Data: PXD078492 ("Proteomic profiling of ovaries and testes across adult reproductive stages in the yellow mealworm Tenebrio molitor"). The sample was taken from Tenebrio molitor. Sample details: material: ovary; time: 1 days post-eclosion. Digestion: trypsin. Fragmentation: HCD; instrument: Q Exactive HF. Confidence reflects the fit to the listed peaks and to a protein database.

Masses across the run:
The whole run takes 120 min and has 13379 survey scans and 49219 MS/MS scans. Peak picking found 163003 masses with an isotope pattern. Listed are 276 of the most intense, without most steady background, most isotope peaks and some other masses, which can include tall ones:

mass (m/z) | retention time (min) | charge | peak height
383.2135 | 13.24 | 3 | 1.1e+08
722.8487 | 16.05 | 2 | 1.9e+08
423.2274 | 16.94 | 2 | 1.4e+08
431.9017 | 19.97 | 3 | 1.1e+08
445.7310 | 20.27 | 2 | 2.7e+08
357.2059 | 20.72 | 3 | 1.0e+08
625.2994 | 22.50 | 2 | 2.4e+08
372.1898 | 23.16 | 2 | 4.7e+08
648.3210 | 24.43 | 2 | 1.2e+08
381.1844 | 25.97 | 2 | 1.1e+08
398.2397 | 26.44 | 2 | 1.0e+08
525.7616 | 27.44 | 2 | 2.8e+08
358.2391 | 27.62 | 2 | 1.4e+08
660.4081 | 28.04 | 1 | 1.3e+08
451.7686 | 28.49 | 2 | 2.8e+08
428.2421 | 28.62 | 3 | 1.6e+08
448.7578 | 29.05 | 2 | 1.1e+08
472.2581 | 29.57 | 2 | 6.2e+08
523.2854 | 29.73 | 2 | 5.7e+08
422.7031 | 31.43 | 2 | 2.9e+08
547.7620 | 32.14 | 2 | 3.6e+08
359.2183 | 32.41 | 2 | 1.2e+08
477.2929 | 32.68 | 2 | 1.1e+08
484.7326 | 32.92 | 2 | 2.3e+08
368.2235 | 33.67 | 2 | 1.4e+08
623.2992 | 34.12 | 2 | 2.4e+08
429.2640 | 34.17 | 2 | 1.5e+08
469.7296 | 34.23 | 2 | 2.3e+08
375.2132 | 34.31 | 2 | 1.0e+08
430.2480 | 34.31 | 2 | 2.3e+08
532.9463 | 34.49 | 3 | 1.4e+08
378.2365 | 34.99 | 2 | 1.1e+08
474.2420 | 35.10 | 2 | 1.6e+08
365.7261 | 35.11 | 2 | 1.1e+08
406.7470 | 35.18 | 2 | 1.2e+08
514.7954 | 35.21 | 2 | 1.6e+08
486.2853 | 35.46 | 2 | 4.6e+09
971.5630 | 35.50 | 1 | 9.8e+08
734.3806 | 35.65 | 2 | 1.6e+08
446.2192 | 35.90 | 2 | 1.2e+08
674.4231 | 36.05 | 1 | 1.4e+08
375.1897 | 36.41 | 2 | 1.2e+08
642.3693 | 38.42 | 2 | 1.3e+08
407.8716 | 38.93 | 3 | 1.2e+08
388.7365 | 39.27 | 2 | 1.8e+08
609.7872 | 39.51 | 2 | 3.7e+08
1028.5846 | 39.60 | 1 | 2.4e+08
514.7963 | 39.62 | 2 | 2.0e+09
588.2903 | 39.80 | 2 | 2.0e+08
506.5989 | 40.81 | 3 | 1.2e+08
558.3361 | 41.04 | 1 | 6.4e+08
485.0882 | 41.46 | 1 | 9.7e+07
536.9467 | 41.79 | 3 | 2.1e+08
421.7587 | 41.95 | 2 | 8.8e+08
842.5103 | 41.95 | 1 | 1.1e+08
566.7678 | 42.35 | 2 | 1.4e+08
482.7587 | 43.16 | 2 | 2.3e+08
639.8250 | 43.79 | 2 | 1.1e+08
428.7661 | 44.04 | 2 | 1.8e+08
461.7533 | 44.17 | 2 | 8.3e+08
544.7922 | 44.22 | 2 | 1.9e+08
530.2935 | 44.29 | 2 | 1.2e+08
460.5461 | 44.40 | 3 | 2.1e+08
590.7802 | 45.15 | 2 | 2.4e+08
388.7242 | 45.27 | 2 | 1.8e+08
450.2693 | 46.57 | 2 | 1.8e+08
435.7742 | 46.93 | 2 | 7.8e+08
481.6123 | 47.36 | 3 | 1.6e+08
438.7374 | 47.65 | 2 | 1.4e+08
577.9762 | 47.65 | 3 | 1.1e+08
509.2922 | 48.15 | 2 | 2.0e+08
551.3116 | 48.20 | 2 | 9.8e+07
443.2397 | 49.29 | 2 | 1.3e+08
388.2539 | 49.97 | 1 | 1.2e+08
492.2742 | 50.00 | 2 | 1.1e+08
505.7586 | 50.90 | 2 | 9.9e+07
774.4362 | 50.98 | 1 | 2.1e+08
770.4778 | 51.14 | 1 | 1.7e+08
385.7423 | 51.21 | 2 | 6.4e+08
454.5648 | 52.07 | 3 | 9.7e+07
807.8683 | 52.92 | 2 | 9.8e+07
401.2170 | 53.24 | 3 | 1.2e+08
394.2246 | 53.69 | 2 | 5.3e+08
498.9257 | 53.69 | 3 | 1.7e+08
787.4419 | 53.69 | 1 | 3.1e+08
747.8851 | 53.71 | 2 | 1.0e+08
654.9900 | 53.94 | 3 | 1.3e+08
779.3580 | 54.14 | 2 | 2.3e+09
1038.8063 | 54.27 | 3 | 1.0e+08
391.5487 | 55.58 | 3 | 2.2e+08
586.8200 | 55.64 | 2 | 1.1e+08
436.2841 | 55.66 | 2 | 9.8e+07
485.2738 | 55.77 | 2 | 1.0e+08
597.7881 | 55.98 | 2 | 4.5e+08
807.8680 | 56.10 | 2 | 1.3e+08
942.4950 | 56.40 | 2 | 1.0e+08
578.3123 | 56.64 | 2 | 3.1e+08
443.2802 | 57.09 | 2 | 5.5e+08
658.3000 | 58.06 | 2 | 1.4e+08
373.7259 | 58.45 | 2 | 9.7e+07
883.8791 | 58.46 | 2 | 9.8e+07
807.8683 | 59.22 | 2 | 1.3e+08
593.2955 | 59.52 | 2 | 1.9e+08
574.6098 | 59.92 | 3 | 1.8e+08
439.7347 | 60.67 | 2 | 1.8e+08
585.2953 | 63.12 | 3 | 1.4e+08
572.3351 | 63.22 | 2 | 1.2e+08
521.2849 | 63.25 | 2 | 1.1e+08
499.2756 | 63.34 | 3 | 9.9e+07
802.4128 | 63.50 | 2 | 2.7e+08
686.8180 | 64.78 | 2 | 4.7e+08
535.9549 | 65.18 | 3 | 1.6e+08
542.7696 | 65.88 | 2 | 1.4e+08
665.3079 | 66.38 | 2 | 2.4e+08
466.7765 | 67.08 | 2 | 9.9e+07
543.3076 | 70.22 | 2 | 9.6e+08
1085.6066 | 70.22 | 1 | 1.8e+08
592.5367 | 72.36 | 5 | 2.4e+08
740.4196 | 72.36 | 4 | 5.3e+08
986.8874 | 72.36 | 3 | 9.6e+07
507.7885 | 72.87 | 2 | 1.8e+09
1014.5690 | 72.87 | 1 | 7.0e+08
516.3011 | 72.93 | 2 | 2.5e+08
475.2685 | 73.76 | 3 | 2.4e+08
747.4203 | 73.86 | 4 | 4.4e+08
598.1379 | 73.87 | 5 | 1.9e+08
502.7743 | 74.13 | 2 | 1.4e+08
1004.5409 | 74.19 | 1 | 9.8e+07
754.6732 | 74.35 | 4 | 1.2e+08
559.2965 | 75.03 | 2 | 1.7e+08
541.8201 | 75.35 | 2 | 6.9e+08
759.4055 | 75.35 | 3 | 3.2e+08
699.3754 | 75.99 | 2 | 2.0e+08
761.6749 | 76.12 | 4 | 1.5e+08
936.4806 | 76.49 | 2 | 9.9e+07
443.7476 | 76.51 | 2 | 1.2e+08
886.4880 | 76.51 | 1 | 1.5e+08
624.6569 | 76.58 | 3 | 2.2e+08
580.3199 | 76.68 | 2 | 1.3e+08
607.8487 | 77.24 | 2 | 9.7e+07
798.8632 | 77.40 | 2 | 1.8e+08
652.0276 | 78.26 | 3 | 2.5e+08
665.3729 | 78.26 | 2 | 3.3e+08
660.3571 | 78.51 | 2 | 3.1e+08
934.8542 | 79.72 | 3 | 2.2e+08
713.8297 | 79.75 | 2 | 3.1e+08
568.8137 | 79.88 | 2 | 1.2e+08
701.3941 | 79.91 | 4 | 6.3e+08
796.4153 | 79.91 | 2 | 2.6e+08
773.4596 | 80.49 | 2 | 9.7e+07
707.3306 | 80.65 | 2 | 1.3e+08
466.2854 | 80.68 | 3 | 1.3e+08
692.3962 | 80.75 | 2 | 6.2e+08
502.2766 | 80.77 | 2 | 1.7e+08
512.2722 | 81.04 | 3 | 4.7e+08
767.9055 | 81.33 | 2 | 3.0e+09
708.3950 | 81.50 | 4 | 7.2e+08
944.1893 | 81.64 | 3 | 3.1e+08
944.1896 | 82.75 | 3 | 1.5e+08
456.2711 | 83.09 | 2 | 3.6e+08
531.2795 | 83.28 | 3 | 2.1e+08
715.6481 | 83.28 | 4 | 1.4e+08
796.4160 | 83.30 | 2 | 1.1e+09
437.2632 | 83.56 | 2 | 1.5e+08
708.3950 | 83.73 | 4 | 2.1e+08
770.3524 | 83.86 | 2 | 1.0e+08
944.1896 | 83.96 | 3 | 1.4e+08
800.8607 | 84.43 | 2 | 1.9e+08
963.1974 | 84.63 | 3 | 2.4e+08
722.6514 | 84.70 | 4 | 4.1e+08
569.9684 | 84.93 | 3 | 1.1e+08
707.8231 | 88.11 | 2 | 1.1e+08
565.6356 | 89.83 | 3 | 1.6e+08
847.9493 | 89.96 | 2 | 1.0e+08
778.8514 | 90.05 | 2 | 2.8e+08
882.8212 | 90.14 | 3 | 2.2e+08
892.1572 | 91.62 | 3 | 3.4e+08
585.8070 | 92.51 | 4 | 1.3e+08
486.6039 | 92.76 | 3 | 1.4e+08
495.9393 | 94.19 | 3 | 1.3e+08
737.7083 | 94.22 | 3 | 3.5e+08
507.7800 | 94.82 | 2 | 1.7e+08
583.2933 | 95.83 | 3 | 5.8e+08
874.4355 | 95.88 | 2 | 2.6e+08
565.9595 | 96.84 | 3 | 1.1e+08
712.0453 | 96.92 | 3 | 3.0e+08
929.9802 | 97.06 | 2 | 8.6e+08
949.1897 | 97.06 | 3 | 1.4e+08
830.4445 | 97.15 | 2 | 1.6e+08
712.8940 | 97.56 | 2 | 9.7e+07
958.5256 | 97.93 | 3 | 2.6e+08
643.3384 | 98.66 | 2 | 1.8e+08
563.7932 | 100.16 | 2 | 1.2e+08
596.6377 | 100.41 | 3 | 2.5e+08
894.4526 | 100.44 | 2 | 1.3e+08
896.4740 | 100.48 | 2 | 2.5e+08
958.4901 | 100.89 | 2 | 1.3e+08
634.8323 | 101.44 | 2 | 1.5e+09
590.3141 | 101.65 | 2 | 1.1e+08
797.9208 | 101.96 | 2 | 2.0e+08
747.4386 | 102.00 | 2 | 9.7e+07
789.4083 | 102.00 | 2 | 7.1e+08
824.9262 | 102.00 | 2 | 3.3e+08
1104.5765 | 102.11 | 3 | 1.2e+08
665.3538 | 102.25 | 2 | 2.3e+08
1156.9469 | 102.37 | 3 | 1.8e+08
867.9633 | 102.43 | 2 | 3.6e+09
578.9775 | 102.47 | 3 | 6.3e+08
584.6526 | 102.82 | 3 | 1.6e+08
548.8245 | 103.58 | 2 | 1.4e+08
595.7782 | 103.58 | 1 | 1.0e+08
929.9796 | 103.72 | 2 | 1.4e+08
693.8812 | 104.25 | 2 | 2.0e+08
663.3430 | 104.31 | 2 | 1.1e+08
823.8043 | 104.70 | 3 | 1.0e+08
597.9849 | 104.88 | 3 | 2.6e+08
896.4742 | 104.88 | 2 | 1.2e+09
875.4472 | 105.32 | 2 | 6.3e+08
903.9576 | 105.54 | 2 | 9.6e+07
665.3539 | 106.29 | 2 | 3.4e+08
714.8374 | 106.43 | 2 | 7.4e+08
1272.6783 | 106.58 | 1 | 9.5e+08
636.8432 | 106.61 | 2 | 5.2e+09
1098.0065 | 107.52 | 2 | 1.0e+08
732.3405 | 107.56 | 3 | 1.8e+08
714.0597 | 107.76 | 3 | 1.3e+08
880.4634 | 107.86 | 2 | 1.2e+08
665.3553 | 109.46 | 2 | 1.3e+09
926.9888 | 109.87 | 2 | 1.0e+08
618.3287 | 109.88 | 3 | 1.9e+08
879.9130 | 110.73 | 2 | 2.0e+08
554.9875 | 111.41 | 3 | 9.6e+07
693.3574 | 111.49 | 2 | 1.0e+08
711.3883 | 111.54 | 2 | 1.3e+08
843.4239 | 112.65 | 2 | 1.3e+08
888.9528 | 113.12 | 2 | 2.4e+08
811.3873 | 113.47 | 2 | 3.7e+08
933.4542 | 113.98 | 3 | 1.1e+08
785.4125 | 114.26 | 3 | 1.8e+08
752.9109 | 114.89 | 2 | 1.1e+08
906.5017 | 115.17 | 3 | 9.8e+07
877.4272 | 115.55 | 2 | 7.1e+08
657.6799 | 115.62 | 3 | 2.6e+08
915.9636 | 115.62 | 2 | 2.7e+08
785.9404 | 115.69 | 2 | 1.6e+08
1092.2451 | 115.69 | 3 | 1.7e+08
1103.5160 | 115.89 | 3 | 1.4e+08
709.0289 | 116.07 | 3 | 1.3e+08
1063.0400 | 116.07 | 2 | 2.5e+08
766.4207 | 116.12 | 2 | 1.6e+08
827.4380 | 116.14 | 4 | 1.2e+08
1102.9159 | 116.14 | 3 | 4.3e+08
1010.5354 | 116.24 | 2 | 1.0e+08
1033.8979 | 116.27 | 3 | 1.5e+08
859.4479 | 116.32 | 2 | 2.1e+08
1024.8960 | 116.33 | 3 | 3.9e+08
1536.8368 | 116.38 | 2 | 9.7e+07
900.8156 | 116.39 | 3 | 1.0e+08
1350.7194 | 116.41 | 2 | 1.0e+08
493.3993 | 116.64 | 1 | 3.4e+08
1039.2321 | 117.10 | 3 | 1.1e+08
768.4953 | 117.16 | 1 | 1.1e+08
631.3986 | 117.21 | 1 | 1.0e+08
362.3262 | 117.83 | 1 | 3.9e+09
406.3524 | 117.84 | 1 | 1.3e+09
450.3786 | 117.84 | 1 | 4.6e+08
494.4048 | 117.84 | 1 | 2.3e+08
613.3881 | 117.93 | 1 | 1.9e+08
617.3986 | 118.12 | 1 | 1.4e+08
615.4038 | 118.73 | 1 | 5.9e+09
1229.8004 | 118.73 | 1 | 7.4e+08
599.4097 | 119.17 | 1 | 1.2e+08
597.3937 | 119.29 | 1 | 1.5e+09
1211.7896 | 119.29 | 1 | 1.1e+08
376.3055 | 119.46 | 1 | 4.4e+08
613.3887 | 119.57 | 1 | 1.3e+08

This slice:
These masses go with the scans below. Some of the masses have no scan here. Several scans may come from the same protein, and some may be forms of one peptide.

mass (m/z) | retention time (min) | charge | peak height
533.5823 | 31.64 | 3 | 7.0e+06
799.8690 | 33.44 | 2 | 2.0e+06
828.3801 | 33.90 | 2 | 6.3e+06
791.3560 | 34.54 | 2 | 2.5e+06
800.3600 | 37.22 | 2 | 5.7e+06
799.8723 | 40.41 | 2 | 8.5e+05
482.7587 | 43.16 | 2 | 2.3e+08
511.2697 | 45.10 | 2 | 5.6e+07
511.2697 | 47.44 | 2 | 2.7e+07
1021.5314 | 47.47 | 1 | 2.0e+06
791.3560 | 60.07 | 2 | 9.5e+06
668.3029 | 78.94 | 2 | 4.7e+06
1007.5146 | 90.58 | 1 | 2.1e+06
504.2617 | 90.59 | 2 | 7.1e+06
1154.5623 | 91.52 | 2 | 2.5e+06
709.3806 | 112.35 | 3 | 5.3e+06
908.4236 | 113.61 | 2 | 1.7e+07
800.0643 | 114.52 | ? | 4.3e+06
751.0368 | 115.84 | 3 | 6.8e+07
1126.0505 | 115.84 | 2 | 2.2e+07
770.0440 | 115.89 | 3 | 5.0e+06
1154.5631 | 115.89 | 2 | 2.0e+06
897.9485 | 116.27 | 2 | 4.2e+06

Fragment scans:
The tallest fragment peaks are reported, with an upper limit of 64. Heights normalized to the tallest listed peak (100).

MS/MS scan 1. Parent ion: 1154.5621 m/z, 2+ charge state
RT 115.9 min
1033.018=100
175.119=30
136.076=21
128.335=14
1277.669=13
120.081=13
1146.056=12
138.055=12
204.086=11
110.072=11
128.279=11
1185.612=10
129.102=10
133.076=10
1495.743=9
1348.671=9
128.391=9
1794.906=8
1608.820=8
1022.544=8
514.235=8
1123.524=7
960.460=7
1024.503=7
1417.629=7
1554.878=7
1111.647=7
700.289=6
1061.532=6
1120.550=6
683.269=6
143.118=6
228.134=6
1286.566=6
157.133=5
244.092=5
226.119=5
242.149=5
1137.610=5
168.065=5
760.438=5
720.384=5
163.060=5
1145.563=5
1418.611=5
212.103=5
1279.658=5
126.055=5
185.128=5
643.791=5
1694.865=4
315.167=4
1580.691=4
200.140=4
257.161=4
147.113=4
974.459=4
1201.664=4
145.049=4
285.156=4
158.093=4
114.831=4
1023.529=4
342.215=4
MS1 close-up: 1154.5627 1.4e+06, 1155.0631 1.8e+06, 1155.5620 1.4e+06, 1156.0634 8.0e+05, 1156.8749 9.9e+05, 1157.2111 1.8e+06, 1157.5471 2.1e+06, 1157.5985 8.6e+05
Peak assignments:
120.081 → F immonium
136.076 → Y immonium
157.133 → int(LA-28)
158.093 → y1-17
175.119 → y1
185.128 → int(LA)
242.149 → int(QI)
244.092 → b2
342.215 → y3-17
514.235 → b4
643.791 → b10(2+)
683.269 → b6-17
700.289 → b6
960.460 → b8
1022.544 → y8
1024.503 → y16-17(2+)
1033.018 → y16(2+)
1123.524 → b9
1145.563 → prec-18(2+)
1146.056 → prec-17(2+)
1185.612 → y9
1286.566 → b10
1348.671 → y10
1417.629 → b11
1495.743 → y11
1580.691 → b12
1608.820 → y12
1794.906 → y14
Likeliest peptide: [+57.0215]-ADNRGELFYYMYQQILAR
Estimated probability: 0.45
Competing matches: AD[+57.0215]NRGELFYYMYQQILAR (prob. 0.25)
Too few site-determining ions to place the modification firmly.
Source protein: Uncharacterized protein (GEV33_014427, A0A8J6H608), if the peptide is right

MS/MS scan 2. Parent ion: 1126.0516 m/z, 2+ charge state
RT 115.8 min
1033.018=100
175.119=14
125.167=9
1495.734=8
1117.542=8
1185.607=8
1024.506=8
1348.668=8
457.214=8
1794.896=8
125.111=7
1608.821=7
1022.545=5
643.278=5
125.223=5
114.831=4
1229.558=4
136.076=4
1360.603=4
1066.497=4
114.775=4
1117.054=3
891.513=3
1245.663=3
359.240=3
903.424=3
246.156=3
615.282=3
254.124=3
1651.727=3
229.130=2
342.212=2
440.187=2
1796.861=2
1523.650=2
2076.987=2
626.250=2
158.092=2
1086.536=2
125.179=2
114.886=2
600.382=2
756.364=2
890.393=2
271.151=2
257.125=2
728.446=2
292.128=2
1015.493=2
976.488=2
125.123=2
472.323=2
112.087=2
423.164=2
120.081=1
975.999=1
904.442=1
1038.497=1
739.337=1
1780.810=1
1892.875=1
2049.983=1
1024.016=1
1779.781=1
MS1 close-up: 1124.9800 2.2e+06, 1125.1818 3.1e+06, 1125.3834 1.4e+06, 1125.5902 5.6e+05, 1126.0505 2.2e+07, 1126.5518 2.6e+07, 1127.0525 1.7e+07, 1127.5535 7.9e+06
Peak assignments:
112.087 → R-17 immonium
120.081 → F immonium
136.076 → Y immonium
158.092 → y1-17
175.119 → y1
229.130 → y2-17
246.156 → y2
257.125 → int(QQ)
271.151 → int(NR)
292.128 → int(YQ)
342.212 → y3-17
359.240 → y3
440.187 → b4-17
457.214 → b4
472.323 → y4
600.382 → y5
615.282 → b10(2+)
626.250 → b6-17
643.278 → b6
728.446 → y6
739.337 → b7-17
756.364 → b7
890.393 → b14(2+)
891.513 → y7
903.424 → b8
975.999 → y15(2+)
1022.545 → y8
1024.016 → y16-18(2+)
1024.506 → y16-17(2+)
1033.018 → y16(2+)
1038.497 → a9
1066.497 → b9
1117.054 → prec-18(2+)
1117.542 → prec-17(2+)
1185.607 → y9
1229.558 → b10
1348.668 → y10
1360.603 → b11
1495.734 → y11
1523.650 → b12
1608.821 → y12
1651.727 → b13
1779.781 → b14
1794.896 → y14
1892.875 → b15
2076.987 → b17
Likeliest peptide: ADNRGELFYYMYQQILAR
Estimated probability: 0.99
Source protein: Uncharacterized protein (GEV33_014427, A0A8J6H608)

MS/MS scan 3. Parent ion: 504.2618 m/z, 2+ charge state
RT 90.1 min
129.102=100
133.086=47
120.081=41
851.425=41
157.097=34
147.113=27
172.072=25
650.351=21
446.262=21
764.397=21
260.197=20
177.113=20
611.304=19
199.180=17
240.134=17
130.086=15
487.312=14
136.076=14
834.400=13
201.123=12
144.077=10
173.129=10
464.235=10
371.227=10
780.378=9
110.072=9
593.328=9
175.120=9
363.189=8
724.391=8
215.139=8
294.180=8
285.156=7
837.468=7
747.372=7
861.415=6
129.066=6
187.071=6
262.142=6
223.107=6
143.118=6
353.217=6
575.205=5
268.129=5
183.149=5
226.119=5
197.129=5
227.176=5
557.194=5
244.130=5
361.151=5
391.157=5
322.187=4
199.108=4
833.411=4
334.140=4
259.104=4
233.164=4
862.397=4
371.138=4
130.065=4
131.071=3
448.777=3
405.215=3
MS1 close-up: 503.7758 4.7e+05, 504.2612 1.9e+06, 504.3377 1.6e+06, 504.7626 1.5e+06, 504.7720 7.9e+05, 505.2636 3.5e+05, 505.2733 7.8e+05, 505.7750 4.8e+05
Peak assignments:
120.081 → F immonium
129.102 → a1
130.086 → y1-17
144.077 → int(NG-28)
147.113 → y1
157.097 → b1
172.072 → int(NG)
187.071 → int(GE)
226.119 → b2-18
244.130 → b2
259.104 → int(SNG)
260.197 → y2
334.140 → int(FGE)
371.227 → y3-18
446.262 → y4
593.328 → y5
650.351 → y6
747.372 → y7-17
764.397 → y7
833.411 → y8-18
834.400 → y8-17
851.425 → y8
861.415 → b8
Likeliest peptide: [+43.0058]-LSNGFGEIK
Estimated probability: 0.85
Source protein: Uncharacterized protein (GEV33_014427, A0A8J6H608)

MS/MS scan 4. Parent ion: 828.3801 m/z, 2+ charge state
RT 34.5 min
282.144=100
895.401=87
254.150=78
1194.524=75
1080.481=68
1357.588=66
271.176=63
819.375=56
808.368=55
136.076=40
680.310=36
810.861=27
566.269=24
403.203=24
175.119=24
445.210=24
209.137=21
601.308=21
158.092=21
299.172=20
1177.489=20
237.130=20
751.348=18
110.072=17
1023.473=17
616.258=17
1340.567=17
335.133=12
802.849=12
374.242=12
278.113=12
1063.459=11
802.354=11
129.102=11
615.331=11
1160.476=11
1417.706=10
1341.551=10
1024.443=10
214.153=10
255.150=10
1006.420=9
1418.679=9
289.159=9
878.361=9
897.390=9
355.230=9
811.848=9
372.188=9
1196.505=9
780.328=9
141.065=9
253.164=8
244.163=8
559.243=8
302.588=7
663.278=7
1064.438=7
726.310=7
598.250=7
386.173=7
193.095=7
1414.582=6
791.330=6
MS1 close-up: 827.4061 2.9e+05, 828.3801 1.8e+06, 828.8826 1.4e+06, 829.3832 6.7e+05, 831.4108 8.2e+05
Peak assignments:
136.076 → Y immonium
158.092 → a1
175.119 → y1
271.176 → a2
278.113 → int(YN)
282.144 → b2-17
289.159 → y2
299.172 → b2
335.133 → int(YNG)
403.203 → y3
445.210 → b3-17
566.269 → y4
663.278 → y5-17
680.310 → y5
751.348 → y6
808.368 → y7
819.375 → prec-18(2+)
895.401 → y8
1063.459 → y10-17
1080.481 → y10
1177.489 → y11-17
1194.524 → y11
1340.567 → y12-17
1357.588 → y12
Likeliest peptide: [+57.0215]-QLYNGQSGANYNNR
Estimated probability: 0.35
Source protein: Uncharacterized protein (GEV33_014427, A0A8J6H608), if the peptide is right

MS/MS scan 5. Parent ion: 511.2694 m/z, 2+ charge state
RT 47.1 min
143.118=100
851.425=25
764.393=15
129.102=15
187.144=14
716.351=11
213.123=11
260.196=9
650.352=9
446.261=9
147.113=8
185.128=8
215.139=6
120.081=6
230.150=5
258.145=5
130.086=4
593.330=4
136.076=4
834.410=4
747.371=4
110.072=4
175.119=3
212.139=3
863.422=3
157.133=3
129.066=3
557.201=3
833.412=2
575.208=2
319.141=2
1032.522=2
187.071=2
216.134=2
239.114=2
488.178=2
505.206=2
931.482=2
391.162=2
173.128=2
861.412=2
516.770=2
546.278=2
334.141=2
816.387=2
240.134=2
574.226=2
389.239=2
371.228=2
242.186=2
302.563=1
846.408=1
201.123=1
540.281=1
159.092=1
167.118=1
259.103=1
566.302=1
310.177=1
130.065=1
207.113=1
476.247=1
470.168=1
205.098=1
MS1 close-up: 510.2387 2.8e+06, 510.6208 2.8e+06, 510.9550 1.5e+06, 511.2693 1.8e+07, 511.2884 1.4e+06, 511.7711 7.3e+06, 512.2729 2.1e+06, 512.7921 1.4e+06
Relative to scan 3, the neutral mass is about 14.02 Da heavier. Recurring here: scan 3's y1, y2, y4, y5, y6, y7 and y8. Shifted by that mass: that scan's b2 to 258.145.
Peak assignments:
120.081 → F immonium
129.102 → y1-18
130.086 → y1-17
143.118 → a1
147.113 → y1
187.071 → int(GE)
205.098 → int(GF)
230.150 → a2
240.134 → b2-18
242.186 → y2-18
258.145 → b2
259.103 → int(SNG)
260.196 → y2
319.141 → int(NGF)
334.141 → int(FGE)
371.228 → y3-18
389.239 → y3
391.162 → int(GFGE)
446.261 → y4
593.330 → y5
650.352 → y6
747.371 → y7-17
764.393 → y7
833.412 → y8-18
851.425 → y8
Likeliest peptide: [+57.0215]-LSNGFGEIK
Estimated probability: 0.80
Source protein: Uncharacterized protein (GEV33_014427, A0A8J6H608), if the peptide is right

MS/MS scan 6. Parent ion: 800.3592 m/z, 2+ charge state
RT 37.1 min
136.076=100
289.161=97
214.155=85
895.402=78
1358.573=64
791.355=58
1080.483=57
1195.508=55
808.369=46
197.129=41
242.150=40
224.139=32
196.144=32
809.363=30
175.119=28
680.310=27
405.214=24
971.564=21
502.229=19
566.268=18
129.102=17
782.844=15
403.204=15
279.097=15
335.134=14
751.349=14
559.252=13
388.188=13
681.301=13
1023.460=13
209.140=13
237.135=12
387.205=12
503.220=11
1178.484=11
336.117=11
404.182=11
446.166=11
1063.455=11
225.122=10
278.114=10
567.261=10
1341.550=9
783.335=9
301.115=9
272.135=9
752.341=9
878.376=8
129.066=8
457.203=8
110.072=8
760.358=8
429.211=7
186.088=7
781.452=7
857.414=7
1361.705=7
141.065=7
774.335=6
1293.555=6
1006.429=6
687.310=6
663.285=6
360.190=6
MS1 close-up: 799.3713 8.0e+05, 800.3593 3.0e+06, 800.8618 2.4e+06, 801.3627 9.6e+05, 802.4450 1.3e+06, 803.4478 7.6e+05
Peak assignments:
129.066 → int(GA)
136.076 → Y immonium
175.119 → y1
186.088 → int(GQ)
214.155 → a2
224.139 → b2-18
225.122 → b2-17
242.150 → b2
272.135 → y2-17
278.114 → int(NY)
279.097 → int(YN[+0.9840])
289.161 → y2
301.115 → int(N[+0.9840]GQ)
336.117 → int(YN[+0.9840]G)
387.205 → b3-18
388.188 → b3-17
403.204 → y3
405.214 → b3
502.229 → b4-18
559.252 → b5-18
566.268 → y4
663.285 → y5-17
680.310 → y5
687.310 → b6-18
751.349 → y6
774.335 → b7-18
791.355 → prec-18(2+)
808.369 → y7
878.376 → y8-17
895.402 → y8
1006.429 → y9-17
1023.460 → y9
1063.455 → y10-17
1080.483 → y10
1178.484 → y11-17
1195.508 → y11
1293.555 → b12-18
1341.550 → y12-17
1358.573 → y12
Likeliest peptide: QLYN[+0.9840]GQSGANYNNR
Estimated probability: 0.99
Source protein: Uncharacterized protein (GEV33_014427, A0A8J6H608)

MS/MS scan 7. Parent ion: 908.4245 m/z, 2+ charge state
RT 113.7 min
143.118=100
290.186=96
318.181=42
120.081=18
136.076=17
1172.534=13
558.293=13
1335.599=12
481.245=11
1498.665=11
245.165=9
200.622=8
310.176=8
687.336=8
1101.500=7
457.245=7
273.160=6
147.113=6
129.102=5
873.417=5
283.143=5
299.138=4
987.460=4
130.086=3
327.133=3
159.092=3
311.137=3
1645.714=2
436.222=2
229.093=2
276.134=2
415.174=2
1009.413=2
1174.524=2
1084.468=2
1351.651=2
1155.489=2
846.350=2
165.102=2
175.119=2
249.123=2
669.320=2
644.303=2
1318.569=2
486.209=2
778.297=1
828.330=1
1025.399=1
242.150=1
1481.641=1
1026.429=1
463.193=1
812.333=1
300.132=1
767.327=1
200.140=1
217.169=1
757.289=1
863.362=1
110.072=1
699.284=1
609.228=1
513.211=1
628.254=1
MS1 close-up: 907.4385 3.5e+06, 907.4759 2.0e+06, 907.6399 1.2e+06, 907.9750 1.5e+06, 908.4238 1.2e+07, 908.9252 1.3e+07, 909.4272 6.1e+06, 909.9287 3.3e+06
Peak assignments:
120.081 → F immonium
129.102 → y1-18
130.086 → y1-17
136.076 → Y immonium
143.118 → a1
147.113 → y1
159.092 → W immonium
229.093 → int(NN)
249.123 → int(TF)
283.143 → int(FY-28)
290.186 → a2
299.138 → int(YY-28)
300.132 → int(ANN)
310.176 → y2
311.137 → int(FY)
318.181 → b2
327.133 → int(YY)
415.174 → int(NNW)
457.245 → y3
463.193 → int(YANN)
481.245 → b3
486.209 → int(ANNW)
558.293 → y4
644.303 → b4
669.320 → y5-18
687.336 → y5
873.417 → y6
987.460 → y7
1084.468 → y8-17
1101.500 → y8
1172.534 → y9
1318.569 → y10-17
1335.599 → y10
1481.641 → y11-17
1498.665 → y11
Likeliest peptide: [+57.0215]-LFYYANNWETFYK
Estimated probability: 0.70
Source protein: Uncharacterized protein (GEV33_014427, A0A8J6H608), if the peptide is right

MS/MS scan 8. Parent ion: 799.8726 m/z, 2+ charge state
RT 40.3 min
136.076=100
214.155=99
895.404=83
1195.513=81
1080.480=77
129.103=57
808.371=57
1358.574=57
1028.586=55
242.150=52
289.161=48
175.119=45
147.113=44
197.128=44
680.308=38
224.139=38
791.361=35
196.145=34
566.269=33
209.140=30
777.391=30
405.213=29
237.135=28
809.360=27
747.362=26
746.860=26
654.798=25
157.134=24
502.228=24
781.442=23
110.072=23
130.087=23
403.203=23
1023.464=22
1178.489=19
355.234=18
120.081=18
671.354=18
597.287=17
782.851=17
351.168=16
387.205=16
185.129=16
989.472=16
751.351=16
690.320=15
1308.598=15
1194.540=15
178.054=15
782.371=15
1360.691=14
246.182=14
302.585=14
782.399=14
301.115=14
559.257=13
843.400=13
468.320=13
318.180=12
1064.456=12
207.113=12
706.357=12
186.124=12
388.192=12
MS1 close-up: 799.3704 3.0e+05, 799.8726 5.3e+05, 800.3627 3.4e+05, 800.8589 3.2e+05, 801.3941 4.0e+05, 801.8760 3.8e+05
Compared with scan 6, this peptide measures about 0.97 Da lighter. Recurring here: scan 6's y3, y4, y5, y6, y7, y8, y9 and y10. Shifted by that mass: scan 6's y11 to 1194.540.
Peak assignments:
136.076 → Y immonium
175.119 → y1
214.155 → a2
224.139 → b2-18
242.150 → b2
289.161 → y2
387.205 → b3-18
388.192 → b3-17
403.203 → y3
405.213 → b3
502.228 → b4-17
559.257 → b5-17
566.269 → y4
680.308 → y5
751.351 → y6
791.361 → b7
808.371 → y7
895.404 → y8
1023.464 → y9
1080.480 → y10
1194.540 → y11
Likeliest peptide: QLYNGQSGANYNNR
Estimated probability: 0.99
Source protein: Uncharacterized protein (GEV33_014427, A0A8J6H608)

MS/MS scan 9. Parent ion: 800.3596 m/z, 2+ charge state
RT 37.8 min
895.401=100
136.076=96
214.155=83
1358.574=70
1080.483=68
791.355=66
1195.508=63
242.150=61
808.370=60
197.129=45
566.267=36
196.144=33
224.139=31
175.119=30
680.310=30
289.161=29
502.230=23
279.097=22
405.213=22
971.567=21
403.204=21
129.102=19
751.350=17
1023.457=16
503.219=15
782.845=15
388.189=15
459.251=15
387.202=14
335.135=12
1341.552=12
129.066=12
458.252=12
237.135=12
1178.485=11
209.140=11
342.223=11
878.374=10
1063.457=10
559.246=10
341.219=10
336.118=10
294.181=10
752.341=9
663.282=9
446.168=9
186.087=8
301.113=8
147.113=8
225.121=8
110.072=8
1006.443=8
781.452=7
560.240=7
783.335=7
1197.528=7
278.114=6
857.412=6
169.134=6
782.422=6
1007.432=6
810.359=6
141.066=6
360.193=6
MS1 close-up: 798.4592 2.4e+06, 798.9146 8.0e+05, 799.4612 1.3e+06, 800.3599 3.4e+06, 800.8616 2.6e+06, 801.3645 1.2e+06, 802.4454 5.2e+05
Same precursor as scan 6. The peaks in common include that scan's y5, y6, y7, y8, y9, y10, y11 and y12.
Peak assignments:
129.066 → int(GA)
136.076 → Y immonium
175.119 → y1
186.087 → int(GQ)
214.155 → a2
224.139 → b2-18
225.121 → b2-17
242.150 → b2
278.114 → int(NY)
279.097 → int(YN[+0.9840])
289.161 → y2
301.113 → int(N[+0.9840]GQ)
336.118 → int(YN[+0.9840]G)
387.202 → b3-18
388.189 → b3-17
403.204 → y3
405.213 → b3
502.230 → b4-18
559.246 → b5-18
560.240 → b5-17
566.267 → y4
663.282 → y5-17
680.310 → y5
751.350 → y6
791.355 → prec-18(2+)
808.370 → y7
878.374 → y8-17
895.401 → y8
1006.443 → y9-17
1023.457 → y9
1063.457 → y10-17
1080.483 → y10
1178.485 → y11-17
1195.508 → y11
1341.552 → y12-17
1358.574 → y12
Likeliest peptide: QLYN[+0.9840]GQSGANYNNR
Estimated probability: 0.99
Source protein: Uncharacterized protein (GEV33_014427, A0A8J6H608)

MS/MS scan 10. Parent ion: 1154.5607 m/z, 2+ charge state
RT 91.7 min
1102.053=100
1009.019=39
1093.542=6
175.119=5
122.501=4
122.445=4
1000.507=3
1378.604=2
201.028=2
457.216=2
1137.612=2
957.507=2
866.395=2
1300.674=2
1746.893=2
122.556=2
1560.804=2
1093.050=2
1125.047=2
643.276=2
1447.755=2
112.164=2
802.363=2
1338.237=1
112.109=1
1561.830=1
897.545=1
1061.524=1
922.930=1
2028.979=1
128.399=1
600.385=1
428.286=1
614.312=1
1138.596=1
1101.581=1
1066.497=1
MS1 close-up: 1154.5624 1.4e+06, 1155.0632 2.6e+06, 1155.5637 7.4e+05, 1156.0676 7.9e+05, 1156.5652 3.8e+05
Peak assignments:
175.119 → y1
457.216 → b4
600.385 → y5
643.276 → b6
1061.524 → y16(2+)
1066.497 → b9
Likeliest peptide: ADNRGELFYYM[+57.0215]YQQILAR
Estimated probability: 0.40
Source protein: Uncharacterized protein (GEV33_014427, A0A8J6H608), if the peptide is right

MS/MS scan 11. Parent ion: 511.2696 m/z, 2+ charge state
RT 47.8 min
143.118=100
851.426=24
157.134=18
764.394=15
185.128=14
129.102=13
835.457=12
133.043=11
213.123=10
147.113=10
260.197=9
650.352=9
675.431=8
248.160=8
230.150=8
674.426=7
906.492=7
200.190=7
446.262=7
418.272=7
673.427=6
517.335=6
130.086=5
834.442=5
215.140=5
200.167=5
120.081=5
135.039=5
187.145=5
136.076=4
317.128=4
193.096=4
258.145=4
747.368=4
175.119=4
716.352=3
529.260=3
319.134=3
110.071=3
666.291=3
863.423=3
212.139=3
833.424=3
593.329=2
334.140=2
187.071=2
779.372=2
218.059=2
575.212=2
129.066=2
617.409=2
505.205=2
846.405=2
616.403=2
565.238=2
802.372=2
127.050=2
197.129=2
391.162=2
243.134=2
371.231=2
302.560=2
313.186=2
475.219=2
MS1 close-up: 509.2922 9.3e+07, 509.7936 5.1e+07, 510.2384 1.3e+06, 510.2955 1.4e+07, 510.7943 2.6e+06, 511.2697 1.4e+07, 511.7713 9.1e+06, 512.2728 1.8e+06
Relative to scan 3, this peptide measures about 14.02 Da heavier. Shared peaks include that scan's y1, y2, y4, y5, y6, y7 and y8. Moved by the same mass: that scan's b2 to 258.145.
Peak assignments:
120.081 → F immonium
129.102 → y1-18
130.086 → y1-17
143.118 → a1
147.113 → y1
187.071 → int(GE)
215.140 → int(EI-28)
230.150 → a2
243.134 → int(EI)
258.145 → b2
260.197 → y2
334.140 → int(FGE)
371.231 → y3-18
391.162 → int(GFGE)
446.262 → y4
593.329 → y5
650.352 → y6
747.368 → y7-17
764.394 → y7
851.426 → y8
Likeliest peptide: [+57.0215]-LSNGFGEIK
Estimated probability: 0.85
Source protein: Uncharacterized protein (GEV33_014427, A0A8J6H608)

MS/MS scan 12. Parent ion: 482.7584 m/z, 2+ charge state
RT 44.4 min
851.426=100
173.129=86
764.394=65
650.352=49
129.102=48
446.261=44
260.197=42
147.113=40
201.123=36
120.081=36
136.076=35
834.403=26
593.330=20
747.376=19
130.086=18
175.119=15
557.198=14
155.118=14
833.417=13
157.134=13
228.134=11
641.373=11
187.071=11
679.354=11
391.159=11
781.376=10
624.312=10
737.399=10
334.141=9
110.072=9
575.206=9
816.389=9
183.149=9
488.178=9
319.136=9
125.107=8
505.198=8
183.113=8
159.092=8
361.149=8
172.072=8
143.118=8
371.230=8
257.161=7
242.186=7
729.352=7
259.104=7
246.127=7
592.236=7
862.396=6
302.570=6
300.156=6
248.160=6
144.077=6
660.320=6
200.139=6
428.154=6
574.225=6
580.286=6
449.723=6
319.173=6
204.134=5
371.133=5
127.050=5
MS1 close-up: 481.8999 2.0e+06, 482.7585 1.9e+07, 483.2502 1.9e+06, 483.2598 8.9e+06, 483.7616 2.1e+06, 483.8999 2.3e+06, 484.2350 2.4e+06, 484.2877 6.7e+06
Against scan 11, the neutral mass is about 57.02 Da lighter. Recurring here: that scan's y1, y2, y4, y5, y6, y7 and y8. Moved by the same mass: that scan's b2 to 201.123.
Peak assignments:
120.081 → F immonium
129.102 → y1-18
130.086 → y1-17
144.077 → int(NG-28)
147.113 → y1
172.072 → int(NG)
173.129 → a2
183.113 → b2-18
187.071 → int(GE)
201.123 → b2
242.186 → y2-18
259.104 → int(SNG)
260.197 → y2
300.156 → int(GEI)
334.141 → int(FGE)
371.230 → y3-18
391.159 → int(GFGE)
446.261 → y4
593.330 → y5
650.352 → y6
764.394 → y7
833.417 → y8-18
834.403 → y8-17
851.426 → y8
Likeliest peptide: LSNGFGEIK
Estimated probability: 0.99
Source protein: Uncharacterized protein (GEV33_014427, A0A8J6H608)

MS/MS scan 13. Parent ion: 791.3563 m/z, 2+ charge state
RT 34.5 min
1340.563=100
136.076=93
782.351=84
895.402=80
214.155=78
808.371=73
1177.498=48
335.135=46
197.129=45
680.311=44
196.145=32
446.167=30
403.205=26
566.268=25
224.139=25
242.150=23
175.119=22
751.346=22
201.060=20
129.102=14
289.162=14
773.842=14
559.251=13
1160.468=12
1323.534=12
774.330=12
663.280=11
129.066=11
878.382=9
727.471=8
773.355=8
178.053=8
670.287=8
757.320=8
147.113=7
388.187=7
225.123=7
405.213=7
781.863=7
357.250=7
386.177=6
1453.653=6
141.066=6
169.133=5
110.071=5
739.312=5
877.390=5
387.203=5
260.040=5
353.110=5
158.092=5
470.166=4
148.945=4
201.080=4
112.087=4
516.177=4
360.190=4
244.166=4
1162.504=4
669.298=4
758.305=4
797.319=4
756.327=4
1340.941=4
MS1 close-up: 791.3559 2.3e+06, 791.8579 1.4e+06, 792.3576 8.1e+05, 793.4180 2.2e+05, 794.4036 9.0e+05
Against scan 8, the neutral mass is about 17.03 Da lighter. The peaks in common include that scan's y1, y2, y3, y4, y5, y6, y7 and y8. Moved by the same mass: that scan's b2 to 225.123, b3 to 388.187.
Peak assignments:
112.087 → R-17 immonium
129.066 → int(GA)
136.076 → Y immonium
158.092 → y1-17
175.119 → y1
197.129 → a2
225.123 → b2
289.162 → y2
335.135 → int(YNG)
360.190 → a3
386.177 → y3-17
388.187 → b3
403.205 → y3
559.251 → b5
566.268 → y4
663.280 → y5-17
669.298 → b6-18
670.287 → b6-17
680.311 → y5
751.346 → y6
756.327 → b7-18
757.320 → b7-17
782.351 → prec-18(2+)
808.371 → y7
877.390 → y8-18
878.382 → y8-17
895.402 → y8
1177.498 → y11-17
1340.563 → y12-17
1453.653 → y13-17
Likeliest peptide: [-17.0265]-QLYNGQSGANYNNR
Estimated probability: 0.99
Source protein: Uncharacterized protein (GEV33_014427, A0A8J6H608)

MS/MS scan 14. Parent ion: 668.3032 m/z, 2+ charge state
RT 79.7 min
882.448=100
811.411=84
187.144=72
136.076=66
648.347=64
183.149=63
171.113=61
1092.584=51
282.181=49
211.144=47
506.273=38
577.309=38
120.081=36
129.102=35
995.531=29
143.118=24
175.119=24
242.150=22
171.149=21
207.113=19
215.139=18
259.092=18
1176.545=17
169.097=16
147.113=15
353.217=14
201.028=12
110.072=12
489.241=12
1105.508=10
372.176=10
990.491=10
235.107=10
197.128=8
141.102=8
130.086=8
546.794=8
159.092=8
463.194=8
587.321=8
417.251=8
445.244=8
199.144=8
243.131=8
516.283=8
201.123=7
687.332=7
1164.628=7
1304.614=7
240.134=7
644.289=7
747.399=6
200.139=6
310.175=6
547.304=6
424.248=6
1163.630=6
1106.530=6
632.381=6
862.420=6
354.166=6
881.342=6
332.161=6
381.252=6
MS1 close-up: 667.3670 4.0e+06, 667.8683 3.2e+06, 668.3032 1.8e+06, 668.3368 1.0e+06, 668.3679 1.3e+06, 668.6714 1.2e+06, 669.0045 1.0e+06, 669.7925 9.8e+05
Peak assignments:
120.081 → F immonium
129.102 → y1-18
130.086 → y1-17
136.076 → Y immonium
147.113 → y1
159.092 → W immonium
207.113 → a2
235.107 → b2
310.175 → y2
463.194 → b4
687.332 → y5
Likeliest peptide: YANNWETFYK
Estimated probability: 0.75
Source protein: Uncharacterized protein (GEV33_014427, A0A8J6H608), if the peptide is right

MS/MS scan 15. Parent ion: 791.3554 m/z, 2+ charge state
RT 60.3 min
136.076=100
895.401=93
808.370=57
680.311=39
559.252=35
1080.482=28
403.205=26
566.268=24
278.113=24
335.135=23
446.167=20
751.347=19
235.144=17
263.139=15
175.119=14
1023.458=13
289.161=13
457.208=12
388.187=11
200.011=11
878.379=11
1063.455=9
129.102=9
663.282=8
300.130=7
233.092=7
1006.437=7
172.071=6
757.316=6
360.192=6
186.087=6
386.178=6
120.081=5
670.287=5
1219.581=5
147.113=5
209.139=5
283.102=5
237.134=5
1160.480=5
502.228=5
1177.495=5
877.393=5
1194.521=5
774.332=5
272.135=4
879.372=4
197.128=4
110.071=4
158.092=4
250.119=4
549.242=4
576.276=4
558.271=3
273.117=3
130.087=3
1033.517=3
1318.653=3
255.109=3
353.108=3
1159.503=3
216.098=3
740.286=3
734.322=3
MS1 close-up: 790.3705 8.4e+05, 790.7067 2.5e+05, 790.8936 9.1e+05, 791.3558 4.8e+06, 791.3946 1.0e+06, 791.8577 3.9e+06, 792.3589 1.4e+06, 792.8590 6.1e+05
The same precursor as scan 13, but 26 min later. Shared peaks include that scan's y1, y2, y3, y4, y5, y6, y7 and y8.
Peak assignments:
136.076 → Y immonium
158.092 → y1-17
172.071 → int(NG)
175.119 → y1
186.087 → int(GQ)
197.128 → a2
216.098 → int(QS)
250.119 → int(YN-28)
255.109 → int(GQS-18)
272.135 → y2-17
273.117 → int(GQS)
278.113 → int(YN)
289.161 → y2
300.130 → int(NGQ)
335.135 → int(YNG)
360.192 → a3
386.178 → y3-17
388.187 → b3
403.205 → y3
502.228 → b4
549.242 → y4-17
559.252 → b5
566.268 → y4
663.282 → y5-17
670.287 → b6-17
680.311 → y5
734.322 → y6-17
751.347 → y6
757.316 → b7-17
808.370 → y7
877.393 → y8-18
878.379 → y8-17
895.401 → y8
1006.437 → y9-17
1023.458 → y9
1063.455 → y10-17
1080.482 → y10
1177.495 → y11-17
1194.521 → y11
Likeliest peptide: [-17.0265]-QLYNGQSGANYNNR
Estimated probability: 0.99
Source protein: Uncharacterized protein (GEV33_014427, A0A8J6H608)

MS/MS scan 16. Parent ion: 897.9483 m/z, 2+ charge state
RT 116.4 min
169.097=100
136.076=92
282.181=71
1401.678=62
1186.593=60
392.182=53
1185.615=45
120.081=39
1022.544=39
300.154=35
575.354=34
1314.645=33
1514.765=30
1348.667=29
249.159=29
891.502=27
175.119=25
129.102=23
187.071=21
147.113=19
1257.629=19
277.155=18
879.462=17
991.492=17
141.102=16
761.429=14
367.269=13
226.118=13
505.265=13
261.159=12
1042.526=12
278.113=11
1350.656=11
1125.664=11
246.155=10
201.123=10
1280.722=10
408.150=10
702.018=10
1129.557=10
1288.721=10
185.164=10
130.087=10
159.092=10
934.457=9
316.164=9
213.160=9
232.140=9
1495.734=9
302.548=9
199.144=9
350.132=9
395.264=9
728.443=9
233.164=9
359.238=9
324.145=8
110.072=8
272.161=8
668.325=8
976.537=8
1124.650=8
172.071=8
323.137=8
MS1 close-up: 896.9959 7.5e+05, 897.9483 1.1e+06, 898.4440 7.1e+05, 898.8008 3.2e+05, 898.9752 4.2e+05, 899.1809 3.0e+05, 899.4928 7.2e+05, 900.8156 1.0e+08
Against scan 2, the neutral mass is about 456.21 Da lighter. The peaks in common include scan 2's y2, y3, y6, y7, y8, y9, y10 and y11. Moved by the same mass: that scan's b6 to 187.071 (b2 here), b7 to 300.154 (b3 here).
Peak assignments:
120.081 → F immonium
136.076 → Y immonium
175.119 → y1
187.071 → b2
246.155 → y2
272.161 → a3
300.154 → b3
359.238 → y3
728.443 → y6
891.502 → y7
1022.544 → y8
1185.615 → y9
1348.667 → y10
1495.734 → y11
Likeliest peptide: GELFYYMYQQILAR
Estimated probability: 0.99
Source protein: Uncharacterized protein (GEV33_014427, A0A8J6H608)

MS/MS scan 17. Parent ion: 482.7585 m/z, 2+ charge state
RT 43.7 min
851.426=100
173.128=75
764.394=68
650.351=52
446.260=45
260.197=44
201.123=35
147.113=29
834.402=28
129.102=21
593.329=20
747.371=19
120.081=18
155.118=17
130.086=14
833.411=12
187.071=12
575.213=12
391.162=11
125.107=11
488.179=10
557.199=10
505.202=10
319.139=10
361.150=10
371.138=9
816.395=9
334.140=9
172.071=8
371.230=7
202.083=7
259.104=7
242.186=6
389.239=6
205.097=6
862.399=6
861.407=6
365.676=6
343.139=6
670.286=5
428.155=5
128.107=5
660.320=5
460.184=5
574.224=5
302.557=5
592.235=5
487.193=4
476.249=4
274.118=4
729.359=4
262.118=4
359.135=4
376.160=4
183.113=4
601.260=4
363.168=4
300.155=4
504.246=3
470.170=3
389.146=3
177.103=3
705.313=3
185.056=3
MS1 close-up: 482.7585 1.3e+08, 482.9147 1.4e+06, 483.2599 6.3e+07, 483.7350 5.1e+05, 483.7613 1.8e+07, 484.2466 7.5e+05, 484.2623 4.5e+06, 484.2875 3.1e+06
Same precursor as scan 12. The peaks in common include scan 12's b2, y1, y2, y4, y5, y6, y7 and y8.
Peak assignments:
120.081 → F immonium
129.102 → y1-18
130.086 → y1-17
147.113 → y1
172.071 → int(NG)
173.128 → a2
177.103 → int(GF-28)
183.113 → b2-18
187.071 → int(GE)
201.123 → b2
202.083 → int(SN)
205.097 → int(GF)
242.186 → y2-18
259.104 → int(SNG)
260.197 → y2
262.118 → int(GFG)
300.155 → int(GEI)
319.139 → int(NGF)
334.140 → int(FGE)
371.230 → y3-18
376.160 → int(NGFG)
389.239 → y3
391.162 → int(GFGE)
446.260 → y4
593.329 → y5
650.351 → y6
747.371 → y7-17
764.394 → y7
833.411 → y8-18
834.402 → y8-17
851.426 → y8
Likeliest peptide: LSNGFGEIK
Estimated probability: 0.99
Source protein: Uncharacterized protein (GEV33_014427, A0A8J6H608)

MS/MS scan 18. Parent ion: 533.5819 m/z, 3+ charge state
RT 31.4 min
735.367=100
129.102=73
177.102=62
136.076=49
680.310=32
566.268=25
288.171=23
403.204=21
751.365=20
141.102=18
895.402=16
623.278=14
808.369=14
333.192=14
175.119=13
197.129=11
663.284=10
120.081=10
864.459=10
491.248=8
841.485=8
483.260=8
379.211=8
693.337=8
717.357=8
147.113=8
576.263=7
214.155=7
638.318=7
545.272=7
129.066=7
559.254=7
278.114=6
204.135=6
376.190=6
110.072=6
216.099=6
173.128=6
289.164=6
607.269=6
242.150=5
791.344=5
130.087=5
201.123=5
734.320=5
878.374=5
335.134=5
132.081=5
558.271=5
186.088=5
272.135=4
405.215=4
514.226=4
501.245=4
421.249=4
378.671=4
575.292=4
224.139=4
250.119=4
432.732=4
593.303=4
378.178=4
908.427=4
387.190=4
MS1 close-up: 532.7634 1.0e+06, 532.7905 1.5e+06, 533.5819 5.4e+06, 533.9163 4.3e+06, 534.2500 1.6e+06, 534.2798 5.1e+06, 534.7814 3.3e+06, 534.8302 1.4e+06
Same neutral mass as scan 8, in a different charge state, but 9 min earlier. Shared peaks include scan 8's b3, y1, y2, y3, y4, y5, y7 and y8.
Peak assignments:
136.076 → Y immonium
175.119 → y1
214.155 → a2
216.099 → int(SGA)
224.139 → b2-18
242.150 → b2
272.135 → y2-17
289.164 → y2
335.134 → int(YNG)
403.204 → y3
405.215 → b3
501.245 → b4-18
558.271 → b5-18
559.254 → b5-17
566.268 → y4
663.284 → y5-17
680.310 → y5
734.320 → y6-17
791.344 → y7-17
808.369 → y7
878.374 → y8-17
895.402 → y8
Likeliest peptide: QLYNGQSGANYNNR
Estimated probability: 0.99
Source protein: Uncharacterized protein (GEV33_014427, A0A8J6H608)

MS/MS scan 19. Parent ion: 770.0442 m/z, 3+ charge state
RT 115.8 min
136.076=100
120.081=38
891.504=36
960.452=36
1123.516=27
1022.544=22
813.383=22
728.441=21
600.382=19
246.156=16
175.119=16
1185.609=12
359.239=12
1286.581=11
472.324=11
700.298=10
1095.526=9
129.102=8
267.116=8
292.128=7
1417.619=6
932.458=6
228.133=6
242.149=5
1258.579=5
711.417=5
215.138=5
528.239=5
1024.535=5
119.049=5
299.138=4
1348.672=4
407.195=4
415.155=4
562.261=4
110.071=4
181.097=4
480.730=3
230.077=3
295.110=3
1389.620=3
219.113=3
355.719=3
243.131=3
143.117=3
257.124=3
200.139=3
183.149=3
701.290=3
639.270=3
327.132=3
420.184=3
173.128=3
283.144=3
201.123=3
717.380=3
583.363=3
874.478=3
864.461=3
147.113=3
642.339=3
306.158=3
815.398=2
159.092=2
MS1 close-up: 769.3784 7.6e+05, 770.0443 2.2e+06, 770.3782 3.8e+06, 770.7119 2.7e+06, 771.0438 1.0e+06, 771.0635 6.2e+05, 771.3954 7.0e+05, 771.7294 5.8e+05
Peak assignments:
120.081 → F immonium
136.076 → Y immonium
175.119 → y1
215.138 → int(EL-28)
230.077 → int(DN)
242.149 → int(QI)
243.131 → int(EL)
246.156 → y2
257.124 → int(QQ)
267.116 → int(YM-28)
292.128 → int(YQ)
295.110 → int(YM)
299.138 → int(YY-28)
327.132 → int(YY)
359.239 → y3
407.195 → b7(2+)
420.184 → int(YQQ)
472.324 → y4
480.730 → b8(2+)
562.261 → b9(2+)
600.382 → y5
700.298 → b6
711.417 → y6-17
728.441 → y6
813.383 → b7
874.478 → y7-17
891.504 → y7
932.458 → a8
960.452 → b8
1022.544 → y8
1095.526 → a9
1123.516 → b9
1185.609 → y9
1258.579 → a10
1286.581 → b10
1348.672 → y10
1389.620 → a11
1417.619 → b11
Likeliest peptide: [+57.0215]-ADNRGELFYYMYQQILAR
Estimated probability: 0.25
Competing matches: ADNRGE[+57.0215]LFYYMYQQILAR (prob. 0.20); AD[+57.0215]NRGELFYYMYQQILAR (prob. 0.15)
Too few site-determining ions to place the modification firmly.
Source protein: Uncharacterized protein (GEV33_014427, A0A8J6H608), if the peptide is right

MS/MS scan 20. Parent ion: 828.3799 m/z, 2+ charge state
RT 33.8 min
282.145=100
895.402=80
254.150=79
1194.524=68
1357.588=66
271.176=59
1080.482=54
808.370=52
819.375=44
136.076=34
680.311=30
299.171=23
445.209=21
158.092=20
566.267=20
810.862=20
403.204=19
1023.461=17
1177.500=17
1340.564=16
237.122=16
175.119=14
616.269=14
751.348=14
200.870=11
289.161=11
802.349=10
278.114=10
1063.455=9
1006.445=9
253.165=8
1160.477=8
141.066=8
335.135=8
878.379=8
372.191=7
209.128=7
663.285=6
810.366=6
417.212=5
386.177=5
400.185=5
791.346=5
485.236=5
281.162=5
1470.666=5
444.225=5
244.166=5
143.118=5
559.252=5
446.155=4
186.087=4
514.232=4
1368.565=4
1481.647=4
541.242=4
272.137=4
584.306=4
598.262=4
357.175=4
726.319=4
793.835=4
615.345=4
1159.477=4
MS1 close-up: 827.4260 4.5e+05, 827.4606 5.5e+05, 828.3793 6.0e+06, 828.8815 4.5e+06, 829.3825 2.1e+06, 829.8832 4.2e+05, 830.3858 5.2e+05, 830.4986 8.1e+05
Peak assignments:
136.076 → Y immonium
158.092 → a1
175.119 → y1
186.087 → b1
271.176 → a2
272.137 → y2-17
278.114 → int(YN)
281.162 → b2-18
282.145 → b2-17
289.161 → y2
299.171 → b2
335.135 → int(YNG)
386.177 → y3-17
403.204 → y3
444.225 → b3-18
445.209 → b3-17
559.252 → b4-17
566.267 → y4
616.269 → b5-17
663.285 → y5-17
680.311 → y5
751.348 → y6
791.346 → y7-17
808.370 → y7
819.375 → prec-18(2+)
878.379 → y8-17
895.402 → y8
1023.461 → y9
1063.455 → y10-17
1080.482 → y10
1177.500 → y11-17
1194.524 → y11
1340.564 → y12-17
1357.588 → y12
1470.666 → y13
1481.647 → b13
Likeliest peptide: [+57.0215]-QLYNGQSGANYNNR
Estimated probability: 0.25
Source protein: Uncharacterized protein (GEV33_014427, A0A8J6H608), if the peptide is right

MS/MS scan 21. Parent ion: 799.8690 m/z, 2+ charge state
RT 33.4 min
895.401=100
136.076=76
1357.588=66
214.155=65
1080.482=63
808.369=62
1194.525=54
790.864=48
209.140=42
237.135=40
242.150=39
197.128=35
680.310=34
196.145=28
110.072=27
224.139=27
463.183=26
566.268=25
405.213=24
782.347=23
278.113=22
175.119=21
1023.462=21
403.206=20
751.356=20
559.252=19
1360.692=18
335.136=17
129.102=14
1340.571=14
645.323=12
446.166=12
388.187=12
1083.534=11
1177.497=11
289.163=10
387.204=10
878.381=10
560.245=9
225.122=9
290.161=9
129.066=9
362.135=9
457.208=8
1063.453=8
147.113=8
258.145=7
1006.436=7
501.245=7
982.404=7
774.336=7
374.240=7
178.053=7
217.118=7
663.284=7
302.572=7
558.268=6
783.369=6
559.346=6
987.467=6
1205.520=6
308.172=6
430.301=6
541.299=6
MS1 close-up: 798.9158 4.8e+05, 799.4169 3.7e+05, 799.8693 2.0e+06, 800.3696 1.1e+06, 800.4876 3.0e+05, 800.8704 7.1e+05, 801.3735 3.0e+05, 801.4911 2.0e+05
Same neutral mass as scan 18, at another charge, but 2 min later. The peaks in common include that scan's b3, y1, y2, y3, y4, y5, y7 and y8.
Peak assignments:
129.066 → int(GA)
136.076 → Y immonium
175.119 → y1
214.155 → a2
224.139 → b2-18
225.122 → b2-17
242.150 → b2
278.113 → int(YN)
289.163 → y2
335.136 → int(YNG)
387.204 → b3-18
388.187 → b3-17
403.206 → y3
405.213 → b3
501.245 → b4-18
558.268 → b5-18
559.252 → b5-17
566.268 → y4
663.284 → y5-17
680.310 → y5
751.356 → y6
774.336 → b7-17
790.864 → prec-18(2+)
808.369 → y7
878.381 → y8-17
895.401 → y8
1006.436 → y9-17
1023.462 → y9
1063.453 → y10-17
1080.482 → y10
1177.497 → y11-17
1194.525 → y11
1340.571 → y12-17
1357.588 → y12
Likeliest peptide: QLYNGQSGANYNNR
Estimated probability: 0.99
Source protein: Uncharacterized protein (GEV33_014427, A0A8J6H608)

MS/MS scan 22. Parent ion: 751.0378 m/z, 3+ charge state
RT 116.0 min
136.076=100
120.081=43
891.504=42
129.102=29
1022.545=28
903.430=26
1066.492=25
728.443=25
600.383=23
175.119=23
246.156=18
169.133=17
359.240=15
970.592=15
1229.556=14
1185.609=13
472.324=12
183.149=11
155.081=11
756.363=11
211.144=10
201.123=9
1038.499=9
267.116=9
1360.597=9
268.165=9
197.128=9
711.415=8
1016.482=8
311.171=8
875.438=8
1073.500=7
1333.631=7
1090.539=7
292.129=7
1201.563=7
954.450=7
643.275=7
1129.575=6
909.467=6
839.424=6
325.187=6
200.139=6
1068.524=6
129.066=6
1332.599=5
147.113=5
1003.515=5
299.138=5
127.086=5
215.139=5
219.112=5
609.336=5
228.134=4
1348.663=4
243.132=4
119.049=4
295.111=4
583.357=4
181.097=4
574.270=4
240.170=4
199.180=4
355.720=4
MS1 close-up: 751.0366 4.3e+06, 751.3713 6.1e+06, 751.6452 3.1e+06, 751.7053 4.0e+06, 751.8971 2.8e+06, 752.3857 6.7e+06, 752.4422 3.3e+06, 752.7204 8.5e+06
Same neutral mass as scan 2, at another charge and at about the same time. Shared peaks include that scan's y3, y4, y5, y6, y7, y8, y9 and y10.
Peak assignments:
120.081 → F immonium
136.076 → Y immonium
175.119 → y1
215.139 → int(EL-28)
243.132 → int(EL)
246.156 → y2
267.116 → int(YM-28)
292.129 → int(YQ)
295.111 → int(YM)
359.240 → y3
472.324 → y4
583.357 → y5-17
600.383 → y5
643.275 → b6
711.415 → y6-17
728.443 → y6
756.363 → b7
875.438 → a8
891.504 → y7
903.430 → b8
1022.545 → y8
1038.499 → a9
1066.492 → b9
1090.539 → y17(2+)
1185.609 → y9
1201.563 → a10
1229.556 → b10
1332.599 → a11
1348.663 → y10
1360.597 → b11
Likeliest peptide: ADNRGELFYYMYQQILAR
Estimated probability: 0.99
Source protein: Uncharacterized protein (GEV33_014427, A0A8J6H608)

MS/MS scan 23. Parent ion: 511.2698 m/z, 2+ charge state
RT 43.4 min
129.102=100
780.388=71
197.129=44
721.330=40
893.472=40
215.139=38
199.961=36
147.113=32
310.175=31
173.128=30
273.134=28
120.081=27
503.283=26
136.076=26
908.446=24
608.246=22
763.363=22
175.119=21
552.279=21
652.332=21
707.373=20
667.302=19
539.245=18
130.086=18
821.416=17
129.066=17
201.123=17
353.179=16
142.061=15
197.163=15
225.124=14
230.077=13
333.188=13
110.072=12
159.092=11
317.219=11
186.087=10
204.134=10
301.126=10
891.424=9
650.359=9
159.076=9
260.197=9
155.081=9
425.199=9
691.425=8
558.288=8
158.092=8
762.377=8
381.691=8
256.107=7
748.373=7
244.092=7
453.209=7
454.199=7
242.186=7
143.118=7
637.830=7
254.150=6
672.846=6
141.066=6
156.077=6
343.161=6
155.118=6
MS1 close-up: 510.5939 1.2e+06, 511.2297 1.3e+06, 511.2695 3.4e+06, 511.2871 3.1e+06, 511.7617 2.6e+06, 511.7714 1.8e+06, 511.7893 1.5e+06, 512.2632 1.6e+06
Against scan 17, this peptide measures about 57.02 Da heavier. Recurring here: that scan's b2, y1 and y2. Shifted by that mass: scan 17's y4 to 503.283, y6 to 707.373, y7 to 821.416, y8 to 908.446.
Peak assignments:
120.081 → F immonium
129.102 → y1-18
130.086 → y1-17
147.113 → y1
173.128 → a2
201.123 → b2
242.186 → y2-18
260.197 → y2
503.283 → y4
707.373 → y6
821.416 → y7
891.424 → y8-17
908.446 → y8
Likeliest peptide: LSNGFGE[+57.0215]IK
Estimated probability: 0.75
Source protein: Uncharacterized protein (GEV33_014427, A0A8J6H608), if the peptide is right

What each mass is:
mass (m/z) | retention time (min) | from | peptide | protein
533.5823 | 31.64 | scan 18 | QLYNGQSGANYNNR | Uncharacterized protein (A0A8J6H608)
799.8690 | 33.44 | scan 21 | QLYNGQSGANYNNR | Uncharacterized protein (A0A8J6H608)
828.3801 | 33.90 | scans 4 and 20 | [+57.0215]-QLYNGQSGANYNNR (only a guess) | Uncharacterized protein (A0A8J6H608), if the peptide is right
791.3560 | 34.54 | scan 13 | [-17.0265]-QLYNGQSGANYNNR | Uncharacterized protein (A0A8J6H608)
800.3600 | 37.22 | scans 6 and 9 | QLYN[+0.9840]GQSGANYNNR | Uncharacterized protein (A0A8J6H608)
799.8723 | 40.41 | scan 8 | QLYNGQSGANYNNR | Uncharacterized protein (A0A8J6H608)
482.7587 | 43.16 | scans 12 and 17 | LSNGFGEIK | Uncharacterized protein (A0A8J6H608)
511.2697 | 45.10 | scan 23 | LSNGFGE[+57.0215]IK (uncertain) | Uncharacterized protein (A0A8J6H608), if the peptide is right
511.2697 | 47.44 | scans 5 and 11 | [+57.0215]-LSNGFGEIK | Uncharacterized protein (A0A8J6H608)
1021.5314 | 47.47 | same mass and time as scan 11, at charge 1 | [+57.0215]-LSNGFGEIK | Uncharacterized protein (A0A8J6H608)
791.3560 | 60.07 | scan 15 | [-17.0265]-QLYNGQSGANYNNR | Uncharacterized protein (A0A8J6H608)
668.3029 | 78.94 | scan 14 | YANNWETFYK (uncertain) | Uncharacterized protein (A0A8J6H608), if the peptide is right
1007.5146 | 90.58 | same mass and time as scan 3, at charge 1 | [+43.0058]-LSNGFGEIK | Uncharacterized protein (A0A8J6H608)
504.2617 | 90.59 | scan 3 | [+43.0058]-LSNGFGEIK | Uncharacterized protein (A0A8J6H608)
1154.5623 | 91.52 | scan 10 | ADNRGELFYYM[+57.0215]YQQILAR (only a guess) | Uncharacterized protein (A0A8J6H608), if the peptide is right
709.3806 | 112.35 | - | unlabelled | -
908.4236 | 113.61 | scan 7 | [+57.0215]-LFYYANNWETFYK (uncertain) | Uncharacterized protein (A0A8J6H608), if the peptide is right
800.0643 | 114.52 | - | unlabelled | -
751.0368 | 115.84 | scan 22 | ADNRGELFYYMYQQILAR | Uncharacterized protein (A0A8J6H608)
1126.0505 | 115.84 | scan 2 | ADNRGELFYYMYQQILAR | Uncharacterized protein (A0A8J6H608)
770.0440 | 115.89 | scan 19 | [+57.0215]-ADNRGELFYYMYQQILAR (only a guess) | Uncharacterized protein (A0A8J6H608), if the peptide is right
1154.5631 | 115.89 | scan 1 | [+57.0215]-ADNRGELFYYMYQQILAR (only a guess) | Uncharacterized protein (A0A8J6H608), if the peptide is right
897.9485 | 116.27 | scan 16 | GELFYYMYQQILAR | Uncharacterized protein (A0A8J6H608)

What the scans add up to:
- Scans 2, 3, 6, 8, 9, 11, 12, 13, 15, 16, 17, 18, 21 and 22: 4 peptides of Uncharacterized protein (GEV33_014427, A0A8J6H608). These scans cover residues 178-191, 243-260 and 266-274 of its 915 residues. Scans 1, 4, 5, 7, 10, 14, 19, 20 and 23 may belong here too.